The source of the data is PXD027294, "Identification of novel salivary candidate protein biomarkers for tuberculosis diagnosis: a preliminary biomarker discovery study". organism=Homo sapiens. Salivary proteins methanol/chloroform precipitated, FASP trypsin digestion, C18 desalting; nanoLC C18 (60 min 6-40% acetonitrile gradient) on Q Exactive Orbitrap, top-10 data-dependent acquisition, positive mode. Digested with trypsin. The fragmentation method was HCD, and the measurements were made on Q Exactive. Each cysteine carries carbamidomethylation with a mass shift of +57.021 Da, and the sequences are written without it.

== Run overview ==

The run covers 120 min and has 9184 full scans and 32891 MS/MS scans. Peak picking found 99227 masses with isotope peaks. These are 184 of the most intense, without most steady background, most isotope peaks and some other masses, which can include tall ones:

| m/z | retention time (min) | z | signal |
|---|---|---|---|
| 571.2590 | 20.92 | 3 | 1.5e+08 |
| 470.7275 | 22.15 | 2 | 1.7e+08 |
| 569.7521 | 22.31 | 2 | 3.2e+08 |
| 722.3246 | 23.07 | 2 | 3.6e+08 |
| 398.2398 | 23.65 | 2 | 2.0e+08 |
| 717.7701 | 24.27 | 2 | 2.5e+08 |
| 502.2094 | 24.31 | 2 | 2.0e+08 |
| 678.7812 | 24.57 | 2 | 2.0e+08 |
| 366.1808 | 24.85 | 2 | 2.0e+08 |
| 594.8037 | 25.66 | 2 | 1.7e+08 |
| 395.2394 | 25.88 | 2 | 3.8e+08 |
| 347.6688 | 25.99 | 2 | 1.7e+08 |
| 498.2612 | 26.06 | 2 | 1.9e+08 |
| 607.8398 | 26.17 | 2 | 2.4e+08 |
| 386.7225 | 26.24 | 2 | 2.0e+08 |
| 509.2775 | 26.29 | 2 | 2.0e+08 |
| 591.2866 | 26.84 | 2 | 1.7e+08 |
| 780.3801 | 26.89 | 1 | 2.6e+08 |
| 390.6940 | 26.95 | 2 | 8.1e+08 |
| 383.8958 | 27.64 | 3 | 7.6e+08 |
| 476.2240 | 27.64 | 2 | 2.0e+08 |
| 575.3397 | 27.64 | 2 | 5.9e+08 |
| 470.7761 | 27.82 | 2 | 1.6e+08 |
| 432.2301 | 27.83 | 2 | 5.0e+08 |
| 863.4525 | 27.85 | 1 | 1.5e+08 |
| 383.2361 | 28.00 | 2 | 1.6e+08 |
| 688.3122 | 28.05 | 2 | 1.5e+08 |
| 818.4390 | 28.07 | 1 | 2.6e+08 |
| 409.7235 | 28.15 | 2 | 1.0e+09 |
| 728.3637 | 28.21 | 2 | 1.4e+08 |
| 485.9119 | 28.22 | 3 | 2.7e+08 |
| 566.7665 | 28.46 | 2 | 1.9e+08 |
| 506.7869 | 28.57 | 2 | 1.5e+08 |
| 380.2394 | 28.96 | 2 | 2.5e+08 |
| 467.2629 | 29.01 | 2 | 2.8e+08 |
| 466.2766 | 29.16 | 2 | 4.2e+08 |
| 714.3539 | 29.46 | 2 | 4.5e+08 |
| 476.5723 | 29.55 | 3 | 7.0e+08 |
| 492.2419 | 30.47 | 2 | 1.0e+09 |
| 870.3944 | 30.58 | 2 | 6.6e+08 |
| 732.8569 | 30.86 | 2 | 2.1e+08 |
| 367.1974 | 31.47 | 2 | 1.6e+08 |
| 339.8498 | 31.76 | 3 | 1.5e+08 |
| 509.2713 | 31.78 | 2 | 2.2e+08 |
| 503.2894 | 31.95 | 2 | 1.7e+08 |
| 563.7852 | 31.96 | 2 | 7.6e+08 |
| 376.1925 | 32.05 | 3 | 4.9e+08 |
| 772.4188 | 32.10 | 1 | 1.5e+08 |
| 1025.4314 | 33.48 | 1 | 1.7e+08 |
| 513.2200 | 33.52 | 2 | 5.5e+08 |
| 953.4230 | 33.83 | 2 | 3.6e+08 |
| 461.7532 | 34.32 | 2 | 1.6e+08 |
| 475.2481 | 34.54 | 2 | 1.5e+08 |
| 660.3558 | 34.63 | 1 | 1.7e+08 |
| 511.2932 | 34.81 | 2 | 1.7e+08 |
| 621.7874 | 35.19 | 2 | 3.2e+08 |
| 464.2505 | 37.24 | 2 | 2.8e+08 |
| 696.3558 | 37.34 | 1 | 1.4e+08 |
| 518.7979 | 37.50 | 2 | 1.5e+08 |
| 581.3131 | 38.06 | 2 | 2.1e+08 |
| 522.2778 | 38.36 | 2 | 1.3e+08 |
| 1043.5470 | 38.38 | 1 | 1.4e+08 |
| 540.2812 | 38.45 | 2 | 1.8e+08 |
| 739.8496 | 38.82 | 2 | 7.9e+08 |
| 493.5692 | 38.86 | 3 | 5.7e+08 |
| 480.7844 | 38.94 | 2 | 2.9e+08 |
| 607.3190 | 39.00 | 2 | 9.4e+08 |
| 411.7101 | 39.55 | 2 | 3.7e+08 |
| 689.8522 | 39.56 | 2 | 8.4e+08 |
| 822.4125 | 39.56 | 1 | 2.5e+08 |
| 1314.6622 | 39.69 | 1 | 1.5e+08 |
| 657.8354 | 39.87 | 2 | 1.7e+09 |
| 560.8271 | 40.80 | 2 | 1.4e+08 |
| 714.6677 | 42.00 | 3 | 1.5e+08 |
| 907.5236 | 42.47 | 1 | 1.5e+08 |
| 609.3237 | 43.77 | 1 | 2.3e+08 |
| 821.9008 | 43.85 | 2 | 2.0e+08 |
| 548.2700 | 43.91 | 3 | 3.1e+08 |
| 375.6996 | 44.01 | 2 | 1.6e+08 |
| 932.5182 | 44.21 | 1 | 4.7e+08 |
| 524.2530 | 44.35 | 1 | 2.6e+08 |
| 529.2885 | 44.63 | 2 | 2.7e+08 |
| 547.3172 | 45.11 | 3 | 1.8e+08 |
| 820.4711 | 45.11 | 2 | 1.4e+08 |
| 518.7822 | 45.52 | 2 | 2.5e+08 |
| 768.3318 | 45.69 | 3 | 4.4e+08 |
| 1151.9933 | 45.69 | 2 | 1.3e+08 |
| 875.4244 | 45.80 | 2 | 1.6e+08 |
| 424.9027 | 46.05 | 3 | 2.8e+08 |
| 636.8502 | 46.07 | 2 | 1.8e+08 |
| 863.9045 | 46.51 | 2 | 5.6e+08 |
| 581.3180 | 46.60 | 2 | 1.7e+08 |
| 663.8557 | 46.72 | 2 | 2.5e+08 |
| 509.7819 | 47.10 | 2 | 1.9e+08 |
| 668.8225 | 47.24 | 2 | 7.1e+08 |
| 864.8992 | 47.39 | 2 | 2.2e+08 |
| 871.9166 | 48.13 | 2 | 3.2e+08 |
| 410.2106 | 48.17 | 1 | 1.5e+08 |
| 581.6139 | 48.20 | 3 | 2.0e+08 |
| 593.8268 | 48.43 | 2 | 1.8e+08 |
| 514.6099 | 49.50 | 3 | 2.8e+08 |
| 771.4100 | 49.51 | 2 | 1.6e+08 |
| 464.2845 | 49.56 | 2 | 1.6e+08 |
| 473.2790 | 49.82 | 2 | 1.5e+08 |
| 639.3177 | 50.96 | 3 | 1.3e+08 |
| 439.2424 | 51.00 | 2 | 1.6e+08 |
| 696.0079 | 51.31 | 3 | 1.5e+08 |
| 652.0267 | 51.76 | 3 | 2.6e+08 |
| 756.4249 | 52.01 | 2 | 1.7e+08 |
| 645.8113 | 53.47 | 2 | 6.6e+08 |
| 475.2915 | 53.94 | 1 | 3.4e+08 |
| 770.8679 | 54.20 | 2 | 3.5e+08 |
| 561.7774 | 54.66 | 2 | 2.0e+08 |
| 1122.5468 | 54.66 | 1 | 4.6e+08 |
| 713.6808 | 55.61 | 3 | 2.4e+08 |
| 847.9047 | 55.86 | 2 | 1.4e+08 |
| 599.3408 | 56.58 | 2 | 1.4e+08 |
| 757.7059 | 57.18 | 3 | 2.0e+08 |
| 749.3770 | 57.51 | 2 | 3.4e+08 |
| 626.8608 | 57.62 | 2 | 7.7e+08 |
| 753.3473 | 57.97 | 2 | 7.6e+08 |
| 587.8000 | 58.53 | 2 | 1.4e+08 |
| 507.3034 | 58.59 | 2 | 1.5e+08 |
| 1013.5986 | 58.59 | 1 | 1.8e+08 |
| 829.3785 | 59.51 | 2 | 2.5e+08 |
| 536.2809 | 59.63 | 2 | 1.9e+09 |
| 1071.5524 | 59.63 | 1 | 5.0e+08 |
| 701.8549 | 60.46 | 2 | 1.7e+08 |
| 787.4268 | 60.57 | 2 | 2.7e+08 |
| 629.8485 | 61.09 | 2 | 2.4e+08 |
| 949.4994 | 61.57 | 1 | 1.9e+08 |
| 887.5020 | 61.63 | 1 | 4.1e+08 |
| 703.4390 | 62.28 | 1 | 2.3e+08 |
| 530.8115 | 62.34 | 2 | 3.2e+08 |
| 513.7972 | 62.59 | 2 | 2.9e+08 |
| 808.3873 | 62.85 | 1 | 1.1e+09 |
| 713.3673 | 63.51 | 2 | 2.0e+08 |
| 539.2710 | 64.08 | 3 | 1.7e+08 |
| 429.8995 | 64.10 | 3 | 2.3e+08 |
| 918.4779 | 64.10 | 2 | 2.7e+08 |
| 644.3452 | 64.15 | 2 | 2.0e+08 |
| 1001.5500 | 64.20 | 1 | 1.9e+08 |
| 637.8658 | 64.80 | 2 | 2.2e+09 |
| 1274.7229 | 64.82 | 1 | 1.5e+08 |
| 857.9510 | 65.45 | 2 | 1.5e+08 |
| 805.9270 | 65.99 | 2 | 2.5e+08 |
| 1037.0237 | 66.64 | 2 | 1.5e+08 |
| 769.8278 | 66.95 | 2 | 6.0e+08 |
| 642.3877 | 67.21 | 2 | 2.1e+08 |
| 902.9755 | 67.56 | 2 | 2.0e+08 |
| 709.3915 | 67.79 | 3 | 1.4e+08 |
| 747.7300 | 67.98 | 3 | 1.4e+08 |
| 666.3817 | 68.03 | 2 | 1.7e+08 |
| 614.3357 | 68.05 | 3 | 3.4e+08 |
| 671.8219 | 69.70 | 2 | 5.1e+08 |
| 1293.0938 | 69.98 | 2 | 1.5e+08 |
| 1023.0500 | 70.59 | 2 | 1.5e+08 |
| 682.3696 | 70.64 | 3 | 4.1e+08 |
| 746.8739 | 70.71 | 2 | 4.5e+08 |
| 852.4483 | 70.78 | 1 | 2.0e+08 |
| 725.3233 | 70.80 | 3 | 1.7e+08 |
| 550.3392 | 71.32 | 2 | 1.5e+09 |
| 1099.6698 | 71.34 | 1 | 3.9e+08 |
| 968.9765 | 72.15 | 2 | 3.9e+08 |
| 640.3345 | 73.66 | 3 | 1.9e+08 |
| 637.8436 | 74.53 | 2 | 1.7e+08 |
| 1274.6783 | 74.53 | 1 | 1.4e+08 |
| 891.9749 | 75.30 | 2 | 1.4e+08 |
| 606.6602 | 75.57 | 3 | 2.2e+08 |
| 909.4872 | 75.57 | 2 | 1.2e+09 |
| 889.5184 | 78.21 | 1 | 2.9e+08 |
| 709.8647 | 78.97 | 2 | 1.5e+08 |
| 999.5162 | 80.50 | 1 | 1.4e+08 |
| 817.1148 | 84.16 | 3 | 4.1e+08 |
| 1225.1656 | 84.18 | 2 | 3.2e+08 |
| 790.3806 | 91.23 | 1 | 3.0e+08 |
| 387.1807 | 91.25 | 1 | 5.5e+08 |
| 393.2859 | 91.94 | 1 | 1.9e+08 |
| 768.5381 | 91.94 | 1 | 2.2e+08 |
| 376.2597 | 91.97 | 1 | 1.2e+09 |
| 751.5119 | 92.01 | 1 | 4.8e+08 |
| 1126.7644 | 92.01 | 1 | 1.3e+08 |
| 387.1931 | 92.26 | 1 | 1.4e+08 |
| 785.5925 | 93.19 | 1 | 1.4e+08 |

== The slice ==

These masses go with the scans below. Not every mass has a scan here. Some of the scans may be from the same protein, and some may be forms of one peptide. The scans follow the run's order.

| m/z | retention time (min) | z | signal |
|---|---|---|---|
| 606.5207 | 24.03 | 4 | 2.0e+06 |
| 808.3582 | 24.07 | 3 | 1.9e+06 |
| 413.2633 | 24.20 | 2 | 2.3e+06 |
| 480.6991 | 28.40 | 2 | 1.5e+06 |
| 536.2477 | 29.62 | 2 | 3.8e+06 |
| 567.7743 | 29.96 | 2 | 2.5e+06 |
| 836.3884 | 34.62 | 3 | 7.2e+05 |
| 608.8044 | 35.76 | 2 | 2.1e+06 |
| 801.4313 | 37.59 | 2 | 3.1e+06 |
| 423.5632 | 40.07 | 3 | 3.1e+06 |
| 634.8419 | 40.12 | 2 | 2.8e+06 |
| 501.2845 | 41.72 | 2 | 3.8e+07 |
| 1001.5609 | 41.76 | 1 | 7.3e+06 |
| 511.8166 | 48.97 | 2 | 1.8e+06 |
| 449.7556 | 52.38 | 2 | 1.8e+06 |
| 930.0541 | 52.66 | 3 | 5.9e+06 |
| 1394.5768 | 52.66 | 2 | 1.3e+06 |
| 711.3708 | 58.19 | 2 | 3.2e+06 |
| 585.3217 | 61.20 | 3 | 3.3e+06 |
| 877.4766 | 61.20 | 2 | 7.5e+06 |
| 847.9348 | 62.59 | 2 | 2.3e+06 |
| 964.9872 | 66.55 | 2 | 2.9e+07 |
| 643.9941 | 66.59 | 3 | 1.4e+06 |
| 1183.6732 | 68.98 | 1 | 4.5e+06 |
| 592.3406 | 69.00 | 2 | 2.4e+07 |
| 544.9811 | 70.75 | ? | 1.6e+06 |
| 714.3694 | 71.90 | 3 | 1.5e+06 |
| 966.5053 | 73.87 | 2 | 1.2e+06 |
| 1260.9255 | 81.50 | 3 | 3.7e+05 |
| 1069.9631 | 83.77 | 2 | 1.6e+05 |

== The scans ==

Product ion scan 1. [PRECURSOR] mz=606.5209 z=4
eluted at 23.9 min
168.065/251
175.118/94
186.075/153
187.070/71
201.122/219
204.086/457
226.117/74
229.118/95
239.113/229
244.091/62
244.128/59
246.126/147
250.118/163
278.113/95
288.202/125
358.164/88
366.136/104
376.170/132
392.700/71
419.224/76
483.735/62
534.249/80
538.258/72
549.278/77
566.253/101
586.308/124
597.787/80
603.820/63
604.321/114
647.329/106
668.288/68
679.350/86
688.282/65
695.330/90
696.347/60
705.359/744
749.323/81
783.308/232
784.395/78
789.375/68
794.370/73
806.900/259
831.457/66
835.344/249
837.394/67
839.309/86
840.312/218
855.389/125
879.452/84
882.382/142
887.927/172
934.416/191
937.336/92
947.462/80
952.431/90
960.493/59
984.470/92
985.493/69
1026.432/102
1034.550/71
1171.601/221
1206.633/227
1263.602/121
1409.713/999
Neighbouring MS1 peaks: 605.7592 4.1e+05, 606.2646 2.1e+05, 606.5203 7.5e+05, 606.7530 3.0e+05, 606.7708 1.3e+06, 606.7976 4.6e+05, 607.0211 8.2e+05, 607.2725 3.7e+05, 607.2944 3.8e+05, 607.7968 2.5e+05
Assignment: THHWN(HexNAc2Hex5)ITAVK [90%]
Peaks accounted for:
oxonium HexNAc-2H2O	168.065
oxonium HexNAc-H2O	186.075
y4-NH3²⁺	201.122
oxonium HexNAc	204.086
b2	239.113
b3-H2O	358.164
oxonium HexHexNAc	366.136
b3	376.170
Y0²⁺	603.820
Y1²⁺	705.359
b6	789.375
Y2²⁺	806.900
y7	831.457
Y3²⁺	887.927
Y0	1206.633
Y1	1409.713

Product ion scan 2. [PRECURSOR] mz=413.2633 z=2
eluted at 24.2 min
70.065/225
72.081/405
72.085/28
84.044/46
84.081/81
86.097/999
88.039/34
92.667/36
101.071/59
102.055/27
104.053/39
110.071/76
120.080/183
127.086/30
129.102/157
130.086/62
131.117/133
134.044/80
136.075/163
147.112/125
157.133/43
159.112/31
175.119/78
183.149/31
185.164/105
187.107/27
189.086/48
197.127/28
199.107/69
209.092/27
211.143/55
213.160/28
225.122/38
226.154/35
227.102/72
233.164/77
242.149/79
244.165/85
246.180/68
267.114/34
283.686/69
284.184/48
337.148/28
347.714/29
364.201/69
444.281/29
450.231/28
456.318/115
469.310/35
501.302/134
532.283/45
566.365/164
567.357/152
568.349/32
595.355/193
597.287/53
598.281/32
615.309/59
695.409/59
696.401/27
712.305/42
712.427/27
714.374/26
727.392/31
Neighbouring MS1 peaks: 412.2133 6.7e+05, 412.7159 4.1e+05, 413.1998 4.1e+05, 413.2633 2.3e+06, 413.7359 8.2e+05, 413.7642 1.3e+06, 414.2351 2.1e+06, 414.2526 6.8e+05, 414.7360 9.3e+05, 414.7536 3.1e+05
Assignment: LQQPLVK [75%]
Peaks accounted for:
Imm-P	70.065
Imm-V	72.081
Imm-Q-NH3	84.044
Imm-K-NH3	84.081
Imm-L/I	86.097
Imm-Q	101.071
y1-H2O	129.102
y1-NH3	130.086
y1	147.112
internal PL-CO	183.149
internal LV-CO	185.164
internal PL	211.143
internal LV	213.160
b2-NH3	225.122
b2	242.149
y2	246.180
b4-NH3	450.231
y4	456.318
y6-NH3	695.409
y6	712.427

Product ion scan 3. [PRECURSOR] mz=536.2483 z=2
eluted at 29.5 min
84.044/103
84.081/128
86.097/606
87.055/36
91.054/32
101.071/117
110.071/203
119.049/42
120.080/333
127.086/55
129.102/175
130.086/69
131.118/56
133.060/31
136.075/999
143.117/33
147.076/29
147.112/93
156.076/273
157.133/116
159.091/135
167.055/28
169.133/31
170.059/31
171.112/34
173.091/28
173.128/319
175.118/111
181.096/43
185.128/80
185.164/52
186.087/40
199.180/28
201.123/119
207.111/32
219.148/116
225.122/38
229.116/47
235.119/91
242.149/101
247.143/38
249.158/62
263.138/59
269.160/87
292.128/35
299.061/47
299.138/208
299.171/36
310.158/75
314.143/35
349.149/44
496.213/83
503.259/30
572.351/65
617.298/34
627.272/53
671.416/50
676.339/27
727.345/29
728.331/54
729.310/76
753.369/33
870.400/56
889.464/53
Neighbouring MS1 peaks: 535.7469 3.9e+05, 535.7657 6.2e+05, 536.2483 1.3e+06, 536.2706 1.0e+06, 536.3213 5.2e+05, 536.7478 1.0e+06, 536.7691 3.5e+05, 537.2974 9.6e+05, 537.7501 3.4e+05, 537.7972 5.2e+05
Assignment: YYQNAYLH [50%]
Peaks accounted for:
Imm-Q-NH3	84.044
Imm-L/I	86.097
Imm-N	87.055
Imm-Q	101.071
Imm-H	110.071
Imm-Y	136.075
y1	156.076
y2	269.160
a2	299.138
internal QNA	314.143
internal NAY	349.149
y4	503.259
y5	617.298
y6-NH3	728.331

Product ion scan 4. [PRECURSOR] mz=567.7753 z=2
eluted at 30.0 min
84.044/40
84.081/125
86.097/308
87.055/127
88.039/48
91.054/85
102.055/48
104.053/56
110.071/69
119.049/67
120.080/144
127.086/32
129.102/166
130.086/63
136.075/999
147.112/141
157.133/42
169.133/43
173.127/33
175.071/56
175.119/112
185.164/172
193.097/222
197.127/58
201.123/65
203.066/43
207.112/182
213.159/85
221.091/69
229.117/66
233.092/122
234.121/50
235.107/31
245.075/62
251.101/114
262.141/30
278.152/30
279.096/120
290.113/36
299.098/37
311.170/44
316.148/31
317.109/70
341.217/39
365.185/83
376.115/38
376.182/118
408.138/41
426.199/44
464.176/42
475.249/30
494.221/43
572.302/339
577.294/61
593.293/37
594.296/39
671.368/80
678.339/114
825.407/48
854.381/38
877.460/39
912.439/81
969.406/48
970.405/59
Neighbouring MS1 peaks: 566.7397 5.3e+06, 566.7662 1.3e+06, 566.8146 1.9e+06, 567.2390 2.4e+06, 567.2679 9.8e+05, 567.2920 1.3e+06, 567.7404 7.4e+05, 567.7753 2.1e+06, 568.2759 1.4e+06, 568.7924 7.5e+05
Assignment: DSNFVPVNDK [99%]
Peaks accounted for:
Imm-K-NH3	84.081
Imm-N	87.055
a1	88.039
Imm-F	120.080
y1-H2O	129.102
y1-NH3	130.086
y1	147.112
a2	175.071
b2	203.066
y2	262.141
b3-H2O	299.098
internal PVN	311.170
b3	317.109
y3	376.182
internal PVND	426.199
b4	464.176
y4	475.249
y5	572.302
y6	671.368

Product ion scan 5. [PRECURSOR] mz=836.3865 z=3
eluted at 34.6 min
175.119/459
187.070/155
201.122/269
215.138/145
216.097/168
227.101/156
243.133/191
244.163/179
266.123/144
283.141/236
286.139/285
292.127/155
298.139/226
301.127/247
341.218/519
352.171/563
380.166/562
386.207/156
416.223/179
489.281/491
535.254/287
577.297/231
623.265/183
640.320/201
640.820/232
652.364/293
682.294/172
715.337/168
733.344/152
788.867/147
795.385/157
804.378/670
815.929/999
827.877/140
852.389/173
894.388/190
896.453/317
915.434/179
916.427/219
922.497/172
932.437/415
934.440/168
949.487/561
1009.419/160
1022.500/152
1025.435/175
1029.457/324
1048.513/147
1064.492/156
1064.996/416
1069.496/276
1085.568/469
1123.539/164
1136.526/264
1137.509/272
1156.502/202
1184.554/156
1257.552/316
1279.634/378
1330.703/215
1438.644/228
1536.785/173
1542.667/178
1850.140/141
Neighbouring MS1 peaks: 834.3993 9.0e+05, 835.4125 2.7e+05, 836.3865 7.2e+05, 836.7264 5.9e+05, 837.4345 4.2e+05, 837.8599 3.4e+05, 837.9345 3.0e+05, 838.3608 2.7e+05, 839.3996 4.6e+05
Assignment: AGGGHPEAFESSTPLHQAEDSQVR [90%]
Peaks accounted for:
y1	175.119
internal STP	286.139
internal PEA	298.139
a5	352.171
b5	380.166
y4	489.281
y9²⁺	535.254
y11²⁺	640.320
y11²⁺ M+1	640.820
y6-H2O	715.337
y6	733.344
y7	804.378
b17²⁺	852.389
y8	932.437
y19²⁺	1064.492
y9	1069.496
y11	1279.634
b15	1438.644

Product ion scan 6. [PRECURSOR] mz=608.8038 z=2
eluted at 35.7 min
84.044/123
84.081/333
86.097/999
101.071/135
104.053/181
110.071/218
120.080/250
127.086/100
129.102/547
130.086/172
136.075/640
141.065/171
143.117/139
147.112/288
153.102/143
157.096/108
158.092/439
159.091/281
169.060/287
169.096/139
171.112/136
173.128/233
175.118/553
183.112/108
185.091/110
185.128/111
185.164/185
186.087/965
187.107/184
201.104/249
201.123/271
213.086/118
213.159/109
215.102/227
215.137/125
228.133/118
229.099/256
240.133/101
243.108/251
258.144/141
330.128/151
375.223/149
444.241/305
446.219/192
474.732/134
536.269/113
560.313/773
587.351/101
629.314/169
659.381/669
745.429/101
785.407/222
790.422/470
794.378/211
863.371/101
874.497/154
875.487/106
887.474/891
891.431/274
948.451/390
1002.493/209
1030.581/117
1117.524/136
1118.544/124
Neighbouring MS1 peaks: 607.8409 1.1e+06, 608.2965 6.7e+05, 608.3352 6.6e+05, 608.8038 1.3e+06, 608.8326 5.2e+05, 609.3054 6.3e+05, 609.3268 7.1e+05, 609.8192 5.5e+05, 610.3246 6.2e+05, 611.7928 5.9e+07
Assignment: VDDPMVSQGLR [99%]
Peaks accounted for:
Imm-Q-NH3	84.044
Imm-L/I	86.097
Imm-Q	101.071
Imm-M	104.053
y1-NH3	158.092
y1	175.118
a2	187.107
b2	215.102
b3	330.128
y8²⁺	444.241
y5	560.313
y6	659.381
y7	790.422
y8	887.474
y9	1002.493
y10	1117.524

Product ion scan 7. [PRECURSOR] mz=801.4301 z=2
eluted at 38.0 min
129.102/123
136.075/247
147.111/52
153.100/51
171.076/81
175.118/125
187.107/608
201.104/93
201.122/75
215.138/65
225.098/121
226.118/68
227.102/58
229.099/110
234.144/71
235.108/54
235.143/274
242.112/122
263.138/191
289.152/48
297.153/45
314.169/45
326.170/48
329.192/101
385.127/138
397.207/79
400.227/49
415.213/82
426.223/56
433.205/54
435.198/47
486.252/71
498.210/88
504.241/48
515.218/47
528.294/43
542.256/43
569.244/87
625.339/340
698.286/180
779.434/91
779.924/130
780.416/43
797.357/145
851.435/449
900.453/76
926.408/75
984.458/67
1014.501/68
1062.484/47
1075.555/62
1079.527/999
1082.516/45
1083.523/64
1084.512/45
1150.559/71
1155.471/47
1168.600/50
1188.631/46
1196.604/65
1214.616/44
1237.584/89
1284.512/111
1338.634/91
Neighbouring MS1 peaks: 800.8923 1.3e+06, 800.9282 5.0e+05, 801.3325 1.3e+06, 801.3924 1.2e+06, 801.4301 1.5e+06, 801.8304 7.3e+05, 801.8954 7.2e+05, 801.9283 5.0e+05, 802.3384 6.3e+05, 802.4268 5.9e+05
Assignment: GKPMLGAVQVSVCQK [55%]
Peaks accounted for:
y1-H2O	129.102
y1	147.111
y3	435.198
y10	1075.555
y11	1188.631

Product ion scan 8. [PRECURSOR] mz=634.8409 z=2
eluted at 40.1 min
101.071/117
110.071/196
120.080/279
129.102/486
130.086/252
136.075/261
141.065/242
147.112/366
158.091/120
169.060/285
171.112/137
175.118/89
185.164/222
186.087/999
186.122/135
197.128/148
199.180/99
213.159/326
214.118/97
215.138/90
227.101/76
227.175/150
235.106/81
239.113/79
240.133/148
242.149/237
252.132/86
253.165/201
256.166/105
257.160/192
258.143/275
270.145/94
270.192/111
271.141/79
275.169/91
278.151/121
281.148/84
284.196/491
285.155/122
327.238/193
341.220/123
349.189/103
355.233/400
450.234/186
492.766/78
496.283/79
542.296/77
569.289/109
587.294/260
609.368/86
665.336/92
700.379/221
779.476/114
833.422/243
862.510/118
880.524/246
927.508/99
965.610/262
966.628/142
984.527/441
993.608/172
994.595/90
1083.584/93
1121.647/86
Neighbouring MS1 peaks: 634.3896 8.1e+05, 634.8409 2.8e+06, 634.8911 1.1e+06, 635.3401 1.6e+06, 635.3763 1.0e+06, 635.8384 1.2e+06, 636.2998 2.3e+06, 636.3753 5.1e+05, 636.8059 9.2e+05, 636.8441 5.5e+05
Assignment: ANVGNLLHTAMK [99%]
Peaks accounted for:
Imm-H	110.071
y1-H2O	129.102
y1-NH3	130.086
y1	147.112
a2	158.091
b2-NH3	169.060
b2	186.087
a3	257.160
internal NVG	271.141
y2	278.151
b3	285.155
internal NLL	341.220
y3	349.189
y4	450.234
y9²⁺	492.766
y10²⁺	542.296
y5-H2O	569.289
y5	587.294
y6	700.379
y8	927.508
y9	984.527
y10	1083.584

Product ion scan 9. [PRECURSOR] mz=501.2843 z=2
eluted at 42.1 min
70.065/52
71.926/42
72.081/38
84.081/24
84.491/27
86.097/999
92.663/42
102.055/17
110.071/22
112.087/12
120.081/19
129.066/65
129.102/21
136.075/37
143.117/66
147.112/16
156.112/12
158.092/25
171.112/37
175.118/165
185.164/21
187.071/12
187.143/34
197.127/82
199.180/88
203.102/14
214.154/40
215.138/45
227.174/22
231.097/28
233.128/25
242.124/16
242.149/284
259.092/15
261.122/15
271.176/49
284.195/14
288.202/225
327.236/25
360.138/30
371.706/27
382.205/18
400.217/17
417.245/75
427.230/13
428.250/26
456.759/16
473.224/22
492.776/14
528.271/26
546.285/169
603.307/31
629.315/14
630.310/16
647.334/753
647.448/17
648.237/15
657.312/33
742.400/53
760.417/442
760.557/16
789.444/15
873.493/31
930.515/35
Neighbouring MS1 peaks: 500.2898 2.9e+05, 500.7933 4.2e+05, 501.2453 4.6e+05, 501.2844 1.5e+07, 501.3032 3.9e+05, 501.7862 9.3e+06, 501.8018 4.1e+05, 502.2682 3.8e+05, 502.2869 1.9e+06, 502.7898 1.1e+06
Assignment: AGLLTEEIR [99%]
Peaks accounted for:
Imm-L/I	86.097
Imm-E	102.055
Imm-R-NH3	112.087
b2	129.066
internal GL-CO	143.117
y1-NH3	158.092
internal GL	171.112
y1	175.118
internal LT-CO	187.143
internal LT-H2O	197.127
internal LL-CO	199.180
internal TE-CO	203.102
a3	214.154
internal LT	215.138
internal LL	227.174
internal TE	231.097
b3	242.149
internal EE	259.092
y2-NH3	271.176
internal GLL	284.195
y2	288.202
internal TEE	360.138
y6-H2O²⁺	371.706
y3-NH3	400.217
y3	417.245
y7-H2O²⁺	428.250
y8-H2O²⁺	456.759
internal LTEE	473.224
y4-H2O	528.271
y4	546.285
y5-NH3	630.310
y5	647.334
y6-H2O	742.400
y6	760.417
y7	873.493
y8	930.515

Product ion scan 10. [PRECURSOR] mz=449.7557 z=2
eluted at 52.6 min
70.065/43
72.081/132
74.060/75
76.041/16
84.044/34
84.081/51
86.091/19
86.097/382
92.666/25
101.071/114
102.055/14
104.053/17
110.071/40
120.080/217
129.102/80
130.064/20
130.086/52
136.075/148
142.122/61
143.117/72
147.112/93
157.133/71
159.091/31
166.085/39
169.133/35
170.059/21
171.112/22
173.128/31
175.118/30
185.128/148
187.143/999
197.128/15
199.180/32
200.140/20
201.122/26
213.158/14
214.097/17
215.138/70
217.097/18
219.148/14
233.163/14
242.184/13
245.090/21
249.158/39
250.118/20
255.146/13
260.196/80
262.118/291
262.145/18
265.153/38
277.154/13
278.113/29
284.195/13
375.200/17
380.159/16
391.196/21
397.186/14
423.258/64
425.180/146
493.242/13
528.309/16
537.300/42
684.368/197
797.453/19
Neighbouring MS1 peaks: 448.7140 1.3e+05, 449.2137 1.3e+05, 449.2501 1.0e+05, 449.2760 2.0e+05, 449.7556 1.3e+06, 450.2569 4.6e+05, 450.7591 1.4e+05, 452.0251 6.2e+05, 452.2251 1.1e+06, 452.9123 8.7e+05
Assignment: TIFNYLK [99%]
Peaks accounted for:
a1	74.060
Imm-K-NH3	84.081
Imm-L/I	86.097
Imm-F	120.080
y1-H2O	129.102
y1-NH3	130.086
Imm-Y	136.075
y1	147.112
a2	187.143
b2-H2O	197.128
b2	215.138
y2-H2O	242.184
internal YL-CO	249.158
internal NY-CO	250.118
y2	260.196
internal FN	262.118
internal YL	277.154
internal NY	278.113
internal IFN	375.200
internal NYL	391.196
y3	423.258
internal FNY	425.180
y4	537.300
y5	684.368
y6	797.453

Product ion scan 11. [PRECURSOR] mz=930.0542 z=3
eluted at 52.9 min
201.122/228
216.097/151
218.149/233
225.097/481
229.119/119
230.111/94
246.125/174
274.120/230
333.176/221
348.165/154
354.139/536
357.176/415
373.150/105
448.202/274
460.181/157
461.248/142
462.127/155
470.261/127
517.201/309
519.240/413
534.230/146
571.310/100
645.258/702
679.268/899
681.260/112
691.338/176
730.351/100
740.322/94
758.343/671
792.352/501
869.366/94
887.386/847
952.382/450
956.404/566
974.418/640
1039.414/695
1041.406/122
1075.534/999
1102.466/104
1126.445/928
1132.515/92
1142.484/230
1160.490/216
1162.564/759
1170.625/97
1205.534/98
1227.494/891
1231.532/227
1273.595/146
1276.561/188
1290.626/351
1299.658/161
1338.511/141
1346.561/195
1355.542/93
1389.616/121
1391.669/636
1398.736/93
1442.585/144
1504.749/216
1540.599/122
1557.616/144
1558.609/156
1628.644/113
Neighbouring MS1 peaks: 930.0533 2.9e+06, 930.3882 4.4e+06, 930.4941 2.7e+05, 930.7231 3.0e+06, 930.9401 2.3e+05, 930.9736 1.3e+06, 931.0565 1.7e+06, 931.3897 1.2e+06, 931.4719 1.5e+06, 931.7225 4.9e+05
Assignment: SHEYQLESWADSQTSSCLCADDAK [99%]
Peaks accounted for:
y2-NH3	201.122
internal SQ	216.097
y2	218.149
b2	225.097
internal QT	230.111
internal CL-CO	246.125
internal CL	274.120
y3	333.176
b3	354.139
internal WAD	373.150
y4	448.202
internal SWAD	460.181
internal CADD	462.127
b4	517.201
y5	519.240
b5	645.258
y6	679.268
a6	730.351
b6	758.343
y7	792.352
b7	887.386
y8	952.382
b8-H2O	956.404
b8	974.418
y9	1039.414
y10	1126.445
b9-H2O	1142.484
b9	1160.490
y11	1227.494
b10	1231.532
b11	1346.561
y12	1355.542
y13	1442.585
y14	1557.616
y14 M+1	1558.609
y15	1628.644

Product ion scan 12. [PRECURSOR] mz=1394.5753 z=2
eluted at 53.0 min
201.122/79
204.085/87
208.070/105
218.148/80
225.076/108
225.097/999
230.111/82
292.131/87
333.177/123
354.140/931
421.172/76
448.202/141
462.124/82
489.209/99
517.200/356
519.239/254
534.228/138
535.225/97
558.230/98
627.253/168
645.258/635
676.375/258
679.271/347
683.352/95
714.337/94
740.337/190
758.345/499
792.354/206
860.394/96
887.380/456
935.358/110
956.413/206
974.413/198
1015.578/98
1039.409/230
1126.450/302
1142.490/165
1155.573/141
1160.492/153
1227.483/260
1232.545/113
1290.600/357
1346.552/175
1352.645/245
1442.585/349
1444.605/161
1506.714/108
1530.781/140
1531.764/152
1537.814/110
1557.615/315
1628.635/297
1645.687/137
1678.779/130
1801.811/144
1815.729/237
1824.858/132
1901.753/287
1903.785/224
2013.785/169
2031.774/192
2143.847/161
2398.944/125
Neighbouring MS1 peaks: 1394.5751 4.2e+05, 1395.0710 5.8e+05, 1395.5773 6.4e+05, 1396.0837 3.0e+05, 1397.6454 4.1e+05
The same neutral mass as scan 11, in a different charge state and at about the same time. Recurring here: that scan's y6, y7, y9, y10, y11, y13, y14 and y15.
Assignment: SHEYQLESWADSQTSSCLCADDAK [99%]
Peaks accounted for:
y2-NH3	201.122
y2	218.148
b2	225.097
internal QT	230.111
y3	333.177
b3	354.140
internal EYQ	421.172
y4	448.202
internal CADD	462.124
a4	489.209
b4	517.200
y5	519.239
internal HEYQ	558.230
b5-H2O	627.253
b5	645.258
y6	679.271
b6-H2O	740.337
b6	758.345
y7	792.354
b7	887.380
y8-NH3	935.358
b8-H2O	956.413
b8	974.413
y9	1039.409
y10	1126.450
b9-H2O	1142.490
b9	1160.492
y11	1227.483
b11	1346.552
y13	1442.585
y14	1557.615
y15	1628.635
b14-NH3	1645.687
y17	1901.753
y18-NH3	2013.785
y19	2143.847

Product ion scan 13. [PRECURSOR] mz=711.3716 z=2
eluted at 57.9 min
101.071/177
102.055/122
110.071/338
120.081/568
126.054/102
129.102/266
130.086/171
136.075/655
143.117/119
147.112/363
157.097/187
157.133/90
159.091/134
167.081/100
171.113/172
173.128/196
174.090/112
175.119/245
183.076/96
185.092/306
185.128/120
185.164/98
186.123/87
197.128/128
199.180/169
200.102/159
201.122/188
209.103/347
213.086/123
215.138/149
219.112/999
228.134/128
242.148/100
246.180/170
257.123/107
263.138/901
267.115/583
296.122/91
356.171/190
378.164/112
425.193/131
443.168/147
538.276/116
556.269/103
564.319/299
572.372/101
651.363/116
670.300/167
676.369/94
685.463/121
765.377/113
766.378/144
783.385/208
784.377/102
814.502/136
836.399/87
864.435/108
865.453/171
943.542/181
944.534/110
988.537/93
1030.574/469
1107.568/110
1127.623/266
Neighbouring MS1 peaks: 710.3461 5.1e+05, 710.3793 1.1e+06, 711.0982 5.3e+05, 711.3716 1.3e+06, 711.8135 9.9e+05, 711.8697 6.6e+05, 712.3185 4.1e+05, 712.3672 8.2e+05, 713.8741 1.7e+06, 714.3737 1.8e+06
Assignment: YMPSEEINLVVK [99%]
Peaks accounted for:
Imm-E	102.055
y1-H2O	129.102
y1-NH3	130.086
Imm-Y	136.075
y1	147.112
y2	246.180
a2	267.115
y10²⁺	564.319
y5	572.372
internal PSEEIN	670.300
y6	685.463
y7	814.502
y8	943.542
y9	1030.574
y10	1127.623

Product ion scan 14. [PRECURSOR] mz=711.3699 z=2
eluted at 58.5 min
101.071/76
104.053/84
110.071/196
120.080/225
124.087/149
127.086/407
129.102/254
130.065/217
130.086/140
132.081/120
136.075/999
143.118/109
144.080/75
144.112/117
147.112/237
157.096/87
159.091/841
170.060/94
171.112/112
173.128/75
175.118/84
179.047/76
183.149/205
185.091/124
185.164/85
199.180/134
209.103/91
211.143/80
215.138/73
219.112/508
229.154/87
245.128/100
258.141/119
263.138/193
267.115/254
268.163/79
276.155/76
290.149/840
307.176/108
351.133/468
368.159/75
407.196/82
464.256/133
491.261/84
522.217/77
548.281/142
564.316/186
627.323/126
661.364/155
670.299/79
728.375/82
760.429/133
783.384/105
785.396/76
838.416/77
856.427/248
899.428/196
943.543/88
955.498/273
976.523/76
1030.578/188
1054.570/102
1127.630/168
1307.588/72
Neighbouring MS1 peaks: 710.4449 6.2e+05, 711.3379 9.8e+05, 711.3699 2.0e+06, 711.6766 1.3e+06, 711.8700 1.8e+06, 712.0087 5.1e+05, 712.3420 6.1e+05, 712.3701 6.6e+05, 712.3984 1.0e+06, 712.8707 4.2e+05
The same precursor as scan 13. Recurring here: that scan's y1, y8, y9, y10 and y10²⁺.
Assignment: YMPSEEINLVVK [85%]
Peaks accounted for:
Imm-M	104.053
y1-H2O	129.102
y1-NH3	130.086
Imm-Y	136.075
y1	147.112
y2-NH3	229.154
a2	267.115
y10²⁺	564.316
internal PSEEIN	670.299
y8	943.543
y9	1030.578
y10	1127.630

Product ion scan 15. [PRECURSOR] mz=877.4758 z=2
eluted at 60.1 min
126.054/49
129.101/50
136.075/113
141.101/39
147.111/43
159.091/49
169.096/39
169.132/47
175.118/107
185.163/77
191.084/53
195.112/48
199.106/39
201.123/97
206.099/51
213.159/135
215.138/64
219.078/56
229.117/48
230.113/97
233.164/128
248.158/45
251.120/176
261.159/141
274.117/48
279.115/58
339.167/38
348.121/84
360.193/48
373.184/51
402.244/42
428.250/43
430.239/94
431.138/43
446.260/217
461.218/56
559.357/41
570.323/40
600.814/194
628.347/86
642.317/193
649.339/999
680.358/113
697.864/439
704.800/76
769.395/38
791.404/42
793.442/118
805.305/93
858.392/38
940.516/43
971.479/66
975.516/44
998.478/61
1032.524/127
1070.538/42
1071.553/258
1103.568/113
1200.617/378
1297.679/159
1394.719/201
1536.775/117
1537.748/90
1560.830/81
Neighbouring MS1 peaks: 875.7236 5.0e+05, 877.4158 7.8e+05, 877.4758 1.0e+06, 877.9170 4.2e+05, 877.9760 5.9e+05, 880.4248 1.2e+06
Assignment: FLVPPPAGGTEEVATIR [99%]
Peaks accounted for:
internal PA-CO	141.101
internal PA	169.096
y1	175.118
internal LV-CO	185.163
internal PP	195.112
internal EV-CO	201.123
internal LV	213.159
internal TI	215.138
internal EV	229.117
a2	233.164
b2	261.159
y5	559.357
y12²⁺	600.814
y13²⁺	649.339
y14²⁺	697.864
y9	975.516
y10	1032.524
y11	1103.568
y12	1200.617
y13	1297.679
y14	1394.719

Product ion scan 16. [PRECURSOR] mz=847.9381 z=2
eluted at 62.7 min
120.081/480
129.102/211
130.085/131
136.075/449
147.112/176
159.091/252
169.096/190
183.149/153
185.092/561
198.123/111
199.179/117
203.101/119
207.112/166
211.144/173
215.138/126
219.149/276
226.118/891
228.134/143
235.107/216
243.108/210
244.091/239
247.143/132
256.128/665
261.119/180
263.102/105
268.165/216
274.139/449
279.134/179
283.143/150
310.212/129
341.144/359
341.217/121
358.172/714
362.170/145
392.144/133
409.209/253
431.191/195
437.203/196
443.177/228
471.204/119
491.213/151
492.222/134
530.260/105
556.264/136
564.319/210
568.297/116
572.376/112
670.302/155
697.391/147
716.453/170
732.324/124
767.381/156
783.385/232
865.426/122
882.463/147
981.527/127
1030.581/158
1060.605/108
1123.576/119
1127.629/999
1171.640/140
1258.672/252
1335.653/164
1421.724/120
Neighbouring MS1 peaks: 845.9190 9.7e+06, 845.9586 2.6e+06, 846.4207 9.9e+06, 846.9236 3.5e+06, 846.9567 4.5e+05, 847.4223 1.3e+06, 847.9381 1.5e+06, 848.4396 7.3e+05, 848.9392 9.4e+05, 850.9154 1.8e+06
Relative to scan 13, the neutral mass is about 273.13 Da heavier. Shared peaks include scan 13's y1, y5, y9, y10 and y10²⁺.
Assignment: TTAYMPSEEINLVVK [99%]
Peaks accounted for:
y1-H2O	129.102
y1-NH3	130.085
Imm-Y	136.075
y1	147.112
b2-H2O	185.092
b2	203.101
b3-H2O	256.128
b3	274.139
internal INL	341.217
a4	409.209
b4	437.203
internal PSEE	443.177
internal PSEEI	556.264
y10²⁺	564.319
y5	572.376
internal PSEEIN	670.302
y9	1030.581
y10	1127.629
y11	1258.672
y12	1421.724

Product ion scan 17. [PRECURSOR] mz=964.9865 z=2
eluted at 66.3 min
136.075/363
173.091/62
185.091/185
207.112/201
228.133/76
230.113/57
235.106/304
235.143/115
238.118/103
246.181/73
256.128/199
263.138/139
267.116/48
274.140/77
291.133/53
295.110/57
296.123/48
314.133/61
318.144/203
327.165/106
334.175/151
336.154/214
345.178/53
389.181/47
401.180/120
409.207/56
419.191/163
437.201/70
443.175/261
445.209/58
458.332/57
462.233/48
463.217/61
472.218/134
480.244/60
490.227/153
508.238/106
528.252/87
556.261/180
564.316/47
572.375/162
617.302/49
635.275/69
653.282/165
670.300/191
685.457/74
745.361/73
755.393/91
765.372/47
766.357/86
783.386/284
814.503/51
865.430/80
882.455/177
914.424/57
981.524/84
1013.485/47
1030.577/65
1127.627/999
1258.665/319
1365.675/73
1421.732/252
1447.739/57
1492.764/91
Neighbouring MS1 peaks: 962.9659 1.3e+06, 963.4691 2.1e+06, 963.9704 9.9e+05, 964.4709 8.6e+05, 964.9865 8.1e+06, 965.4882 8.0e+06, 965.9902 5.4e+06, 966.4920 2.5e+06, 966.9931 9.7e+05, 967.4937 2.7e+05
Against scan 16, the neutral mass is about 234.10 Da heavier. Shared peaks include scan 16's y5, y9, y10, y10²⁺, y11 and y12. Shifted by that mass: scan 16's b2 to 437.201 (b4 here), b3 to 508.238 (b5 here).
Assignment: YATTAYMPSEEINLVVK [99%]
Peaks accounted for:
Imm-Y	136.075
internal AT	173.091
internal PS	185.091
a2	207.112
internal IN	228.133
b2	235.106
y2	246.181
internal ATT-H2O	256.128
internal YM-CO	267.116
internal ATT	274.140
internal YM	295.110
internal PSE-H2O	296.123
internal PSE	314.133
b3-H2O	318.144
b3	336.154
internal ATTA	345.178
a4	409.207
b4-H2O	419.191
b4	437.201
internal PSEE	443.175
y4	458.332
a5	480.244
b5-H2O	490.227
b5	508.238
internal PSEEI	556.261
y10²⁺	564.316
y5	572.375
internal PSEEIN	670.300
y6	685.457
y7	814.503
y9	1030.577
y10	1127.627
y11	1258.665
y12	1421.732
y13	1492.764

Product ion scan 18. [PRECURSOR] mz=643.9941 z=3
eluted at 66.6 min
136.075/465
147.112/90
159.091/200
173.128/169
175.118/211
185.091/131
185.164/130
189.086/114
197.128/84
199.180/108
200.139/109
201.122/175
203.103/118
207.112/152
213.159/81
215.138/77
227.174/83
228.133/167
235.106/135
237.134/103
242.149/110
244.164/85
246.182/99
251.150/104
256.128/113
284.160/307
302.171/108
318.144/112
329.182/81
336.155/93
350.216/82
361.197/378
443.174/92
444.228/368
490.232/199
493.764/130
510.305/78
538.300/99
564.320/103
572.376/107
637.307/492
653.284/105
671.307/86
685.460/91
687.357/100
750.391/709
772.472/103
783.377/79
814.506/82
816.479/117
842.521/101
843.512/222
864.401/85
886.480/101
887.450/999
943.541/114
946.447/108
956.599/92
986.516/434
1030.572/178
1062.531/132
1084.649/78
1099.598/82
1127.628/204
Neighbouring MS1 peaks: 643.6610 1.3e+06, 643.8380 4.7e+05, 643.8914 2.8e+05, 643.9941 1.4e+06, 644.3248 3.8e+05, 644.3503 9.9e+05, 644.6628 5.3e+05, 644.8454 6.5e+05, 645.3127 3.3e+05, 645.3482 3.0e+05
Assignment: YATTAYMPSEEINLVVK with an M+1 precursor [99%]
Peaks accounted for:
Imm-Y	136.075
y1	147.112
y3²⁺	173.128
a2	207.112
b2	235.106
y2	246.182
b3-H2O	318.144
b3	336.155
internal PSEE	443.174
b5-H2O	490.232
y10²⁺	564.320
y5	572.376
b6-H2O	653.284
b6	671.307
y6	685.460
y7	814.506
y8	943.541
y9	1030.572
y10	1127.628

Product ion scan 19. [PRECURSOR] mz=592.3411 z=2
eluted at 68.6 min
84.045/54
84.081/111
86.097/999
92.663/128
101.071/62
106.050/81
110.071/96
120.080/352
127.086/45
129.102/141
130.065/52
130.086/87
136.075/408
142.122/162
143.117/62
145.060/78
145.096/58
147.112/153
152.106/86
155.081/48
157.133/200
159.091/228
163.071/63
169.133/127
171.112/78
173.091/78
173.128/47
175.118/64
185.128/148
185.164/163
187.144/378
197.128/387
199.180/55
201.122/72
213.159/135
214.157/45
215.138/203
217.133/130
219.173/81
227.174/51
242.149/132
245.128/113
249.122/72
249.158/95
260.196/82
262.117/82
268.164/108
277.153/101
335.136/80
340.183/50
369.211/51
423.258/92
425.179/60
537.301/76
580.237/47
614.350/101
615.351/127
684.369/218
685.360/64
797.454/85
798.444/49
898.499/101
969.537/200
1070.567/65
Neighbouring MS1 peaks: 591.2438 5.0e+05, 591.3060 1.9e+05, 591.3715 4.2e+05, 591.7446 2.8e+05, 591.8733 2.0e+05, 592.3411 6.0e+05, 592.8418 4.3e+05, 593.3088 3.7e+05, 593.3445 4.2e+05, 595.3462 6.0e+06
Compared with scan 10, the neutral mass is about 285.17 Da heavier. Shared peaks include scan 10's y1, y2, y3, y4, y5 and y6.
Assignment: LTATIFNYLK [99%]
Peaks accounted for:
Imm-K-NH3	84.081
Imm-L/I	86.097
Imm-F	120.080
y1-H2O	129.102
y1-NH3	130.086
Imm-Y	136.075
internal TA-CO	145.096
y1	147.112
internal TA-H2O	155.081
internal TA	173.091
a2	187.144
b2-H2O	197.128
b2	215.138
internal YL-CO	249.158
y2	260.196
internal FN	262.117
b3-H2O	268.164
internal YL	277.153
b4-H2O	369.211
y3	423.258
internal FNY	425.179
y4	537.301
y5	684.369
y6	797.454
y7	898.499
y8	969.537

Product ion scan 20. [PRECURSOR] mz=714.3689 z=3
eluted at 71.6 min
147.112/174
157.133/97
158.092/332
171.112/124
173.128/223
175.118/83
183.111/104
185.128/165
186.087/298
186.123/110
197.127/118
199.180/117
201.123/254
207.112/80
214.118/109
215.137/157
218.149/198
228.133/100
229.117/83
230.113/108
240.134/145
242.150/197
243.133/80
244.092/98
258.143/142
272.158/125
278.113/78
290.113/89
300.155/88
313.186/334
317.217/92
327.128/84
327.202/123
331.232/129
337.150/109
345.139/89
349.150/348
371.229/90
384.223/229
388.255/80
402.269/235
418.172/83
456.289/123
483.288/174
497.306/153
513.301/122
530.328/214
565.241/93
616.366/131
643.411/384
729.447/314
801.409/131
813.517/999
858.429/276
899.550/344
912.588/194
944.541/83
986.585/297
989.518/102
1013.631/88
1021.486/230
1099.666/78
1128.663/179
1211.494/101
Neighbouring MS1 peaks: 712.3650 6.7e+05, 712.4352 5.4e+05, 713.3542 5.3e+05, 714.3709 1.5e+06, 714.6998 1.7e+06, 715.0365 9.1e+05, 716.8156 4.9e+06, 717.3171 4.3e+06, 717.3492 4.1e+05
Assignment: NAYGGFSSTQDTVVALQALAK [99%]
Peaks accounted for:
y1	147.112
a2	158.092
b2	186.087
y2-NH3	201.123
y2	218.149
internal YGG	278.113
internal ALQ	313.186
internal TQD-H2O	327.128
y3	331.232
internal TQD	345.139
b3	349.150
internal TVVA	371.229
internal ALQA	384.223
y4	402.269
y5-NH3	513.301
y5	530.328
y6	643.411
y8	813.517
y9	912.588
y10	1013.631
y11	1128.663
b12-H2O	1211.494

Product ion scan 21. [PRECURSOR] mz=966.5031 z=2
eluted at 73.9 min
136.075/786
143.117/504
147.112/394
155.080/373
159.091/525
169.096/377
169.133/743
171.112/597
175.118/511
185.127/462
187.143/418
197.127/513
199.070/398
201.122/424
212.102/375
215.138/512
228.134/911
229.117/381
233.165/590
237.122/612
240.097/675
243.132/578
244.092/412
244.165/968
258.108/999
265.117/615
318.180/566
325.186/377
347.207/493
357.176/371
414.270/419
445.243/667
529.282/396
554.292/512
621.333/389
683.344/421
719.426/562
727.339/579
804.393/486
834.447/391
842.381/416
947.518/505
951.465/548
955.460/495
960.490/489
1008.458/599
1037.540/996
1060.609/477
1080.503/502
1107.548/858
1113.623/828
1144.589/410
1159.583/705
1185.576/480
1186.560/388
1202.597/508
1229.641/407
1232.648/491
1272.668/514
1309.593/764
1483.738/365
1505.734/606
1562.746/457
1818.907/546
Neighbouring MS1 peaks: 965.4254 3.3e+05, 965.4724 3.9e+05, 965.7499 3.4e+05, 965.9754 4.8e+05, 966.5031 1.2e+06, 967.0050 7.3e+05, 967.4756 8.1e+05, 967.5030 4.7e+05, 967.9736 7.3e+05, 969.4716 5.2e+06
Assignment: unidentified

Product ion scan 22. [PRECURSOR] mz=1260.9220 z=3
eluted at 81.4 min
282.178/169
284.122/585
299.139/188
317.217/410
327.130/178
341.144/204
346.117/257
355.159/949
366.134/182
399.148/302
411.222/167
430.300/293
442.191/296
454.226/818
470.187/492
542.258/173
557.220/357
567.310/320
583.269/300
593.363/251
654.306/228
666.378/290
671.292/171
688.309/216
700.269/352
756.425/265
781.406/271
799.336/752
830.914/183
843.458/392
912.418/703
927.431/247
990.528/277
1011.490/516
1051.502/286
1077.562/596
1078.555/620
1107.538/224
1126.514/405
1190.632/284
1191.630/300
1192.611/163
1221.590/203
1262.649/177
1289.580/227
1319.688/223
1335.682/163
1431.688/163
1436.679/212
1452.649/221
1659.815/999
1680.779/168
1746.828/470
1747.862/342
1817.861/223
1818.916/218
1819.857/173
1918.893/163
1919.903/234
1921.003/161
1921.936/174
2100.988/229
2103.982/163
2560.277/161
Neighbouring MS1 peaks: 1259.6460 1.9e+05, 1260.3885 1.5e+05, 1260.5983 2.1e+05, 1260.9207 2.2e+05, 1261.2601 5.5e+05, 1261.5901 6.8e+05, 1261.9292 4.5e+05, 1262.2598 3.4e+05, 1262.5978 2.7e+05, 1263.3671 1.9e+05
Assignment: CGQPQEVLVDYYIDPADASPDQEISFSYYLIGK [99%]
Peaks accounted for:
internal DPA	284.122
internal YY-CO	299.139
y3	317.217
internal YY	327.130
internal PDQ	341.144
b3	346.117
internal PQE	355.159
internal DPAD	399.148
y4	430.300
internal PADAS	442.191
internal PQEV	454.226
internal PDQE	470.187
internal PQEVL	567.310
internal PDQEI	583.269
y5	593.363
internal PQEVLV	666.378
b6	700.269
y6	756.425
b7	799.336
y7	843.458
b8	912.418
y8	990.528
b9	1011.490
y9	1077.562
b10	1126.514
y10	1190.632
y10 M+1	1191.630
b11	1289.580
y11	1319.688
b12	1452.649
y14	1659.815
y15	1746.828
y19	2100.988

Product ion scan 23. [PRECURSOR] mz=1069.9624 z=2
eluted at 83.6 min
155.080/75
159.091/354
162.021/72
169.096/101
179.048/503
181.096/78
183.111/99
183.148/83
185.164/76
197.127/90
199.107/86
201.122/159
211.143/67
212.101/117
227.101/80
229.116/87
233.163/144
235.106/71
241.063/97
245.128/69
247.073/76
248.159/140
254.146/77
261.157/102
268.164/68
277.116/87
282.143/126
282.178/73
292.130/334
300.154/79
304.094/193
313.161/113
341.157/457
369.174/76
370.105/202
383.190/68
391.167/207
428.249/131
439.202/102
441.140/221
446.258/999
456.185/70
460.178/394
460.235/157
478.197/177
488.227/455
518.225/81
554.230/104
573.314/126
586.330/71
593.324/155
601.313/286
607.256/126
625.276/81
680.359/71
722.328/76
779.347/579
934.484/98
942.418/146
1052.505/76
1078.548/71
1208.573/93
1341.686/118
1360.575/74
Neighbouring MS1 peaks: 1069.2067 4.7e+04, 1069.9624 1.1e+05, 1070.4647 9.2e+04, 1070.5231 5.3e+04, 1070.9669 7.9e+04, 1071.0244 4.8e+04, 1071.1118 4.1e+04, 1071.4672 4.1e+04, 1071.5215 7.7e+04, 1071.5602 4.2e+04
Assignment: DMGLTSSFESAAYPGWFLC [99%]
Peaks accounted for:
Imm-W	159.091
y1	179.048
b2	247.073
y2	292.130
b3	304.094
internal PGW	341.157
y3	439.202
internal PGWF	488.227
b5	518.225
internal PGWFL	601.313
y4	625.276
y6	779.347
y7	942.418
b13	1360.575

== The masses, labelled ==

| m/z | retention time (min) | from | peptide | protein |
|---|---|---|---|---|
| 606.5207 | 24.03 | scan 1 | THHWN(HexNAc2Hex5)ITAVK | A2ML1 |
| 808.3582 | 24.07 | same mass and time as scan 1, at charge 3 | THHWN(HexNAc2Hex5)ITAVK | A2ML1 |
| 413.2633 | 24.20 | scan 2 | LQQPLVK (uncertain) | A2ML1, if the peptide is right |
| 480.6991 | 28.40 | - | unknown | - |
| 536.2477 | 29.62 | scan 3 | YYQNAYLH (uncertain) | A2ML1, if the peptide is right |
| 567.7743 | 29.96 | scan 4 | DSNFVPVNDK | A2ML1 |
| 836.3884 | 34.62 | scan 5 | AGGGHPEAFESSTPLHQAEDSQVR | A2ML1 |
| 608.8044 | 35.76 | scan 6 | VDDPMVSQGLR | A2ML1 |
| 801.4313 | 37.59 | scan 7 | GKPMLGAVQVSVCQK (uncertain) | A2ML1, if the peptide is right |
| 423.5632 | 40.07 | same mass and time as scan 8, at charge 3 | ANVGNLLHTAMK | A2ML1 |
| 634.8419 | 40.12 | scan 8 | ANVGNLLHTAMK | A2ML1 |
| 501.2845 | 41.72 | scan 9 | AGLLTEEIR | A2ML1 |
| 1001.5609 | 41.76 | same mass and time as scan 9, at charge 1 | AGLLTEEIR | A2ML1 |
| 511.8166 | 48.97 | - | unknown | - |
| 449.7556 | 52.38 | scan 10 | TIFNYLK | A2ML1 (or a close relative) |
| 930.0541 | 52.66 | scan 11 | SHEYQLESWADSQTSSCLCADDAK | A2ML1 |
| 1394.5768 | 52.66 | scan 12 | SHEYQLESWADSQTSSCLCADDAK | A2ML1 |
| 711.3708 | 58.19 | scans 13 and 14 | YMPSEEINLVVK | A2ML1 |
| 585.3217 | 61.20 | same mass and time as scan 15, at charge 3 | FLVPPPAGGTEEVATIR | A2ML1 |
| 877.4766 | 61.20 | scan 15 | FLVPPPAGGTEEVATIR | A2ML1 |
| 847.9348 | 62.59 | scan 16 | TTAYMPSEEINLVVK | A2ML1 |
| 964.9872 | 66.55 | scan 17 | YATTAYMPSEEINLVVK | A2ML1 |
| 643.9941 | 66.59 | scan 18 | YATTAYMPSEEINLVVK with an M+1 precursor | A2ML1 |
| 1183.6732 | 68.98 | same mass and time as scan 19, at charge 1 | LTATIFNYLK | A2ML1 |
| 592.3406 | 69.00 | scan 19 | LTATIFNYLK | A2ML1 |
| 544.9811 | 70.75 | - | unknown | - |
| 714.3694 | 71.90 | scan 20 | NAYGGFSSTQDTVVALQALAK | A2ML1 |
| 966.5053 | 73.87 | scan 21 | unknown | - |
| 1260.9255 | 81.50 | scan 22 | CGQPQEVLVDYYIDPADASPDQEISFSYYLIGK | A2ML1 |
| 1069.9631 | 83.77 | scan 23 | DMGLTSSFESAAYPGWFLC | IL36RN |

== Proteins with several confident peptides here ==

- Scans 1, 4, 5, 6, 8, 9, 10, 11, 12, 13, 14, 15, 16, 17, 18, 19, 20 and 22: 15 peptides of Alpha-2-macroglobulin-like protein 1 (A2ML1, A8K2U0). These scans cover residues 81-97, 145-154, 464-496, 707-730, 808-817, 829-862, 991-999, 1077-1088, 1112-1122 and 1230-1267 of its 1454 residues. 1 of the peptides could also come from a close relative. Scans 2, 3 and 7 may belong here too.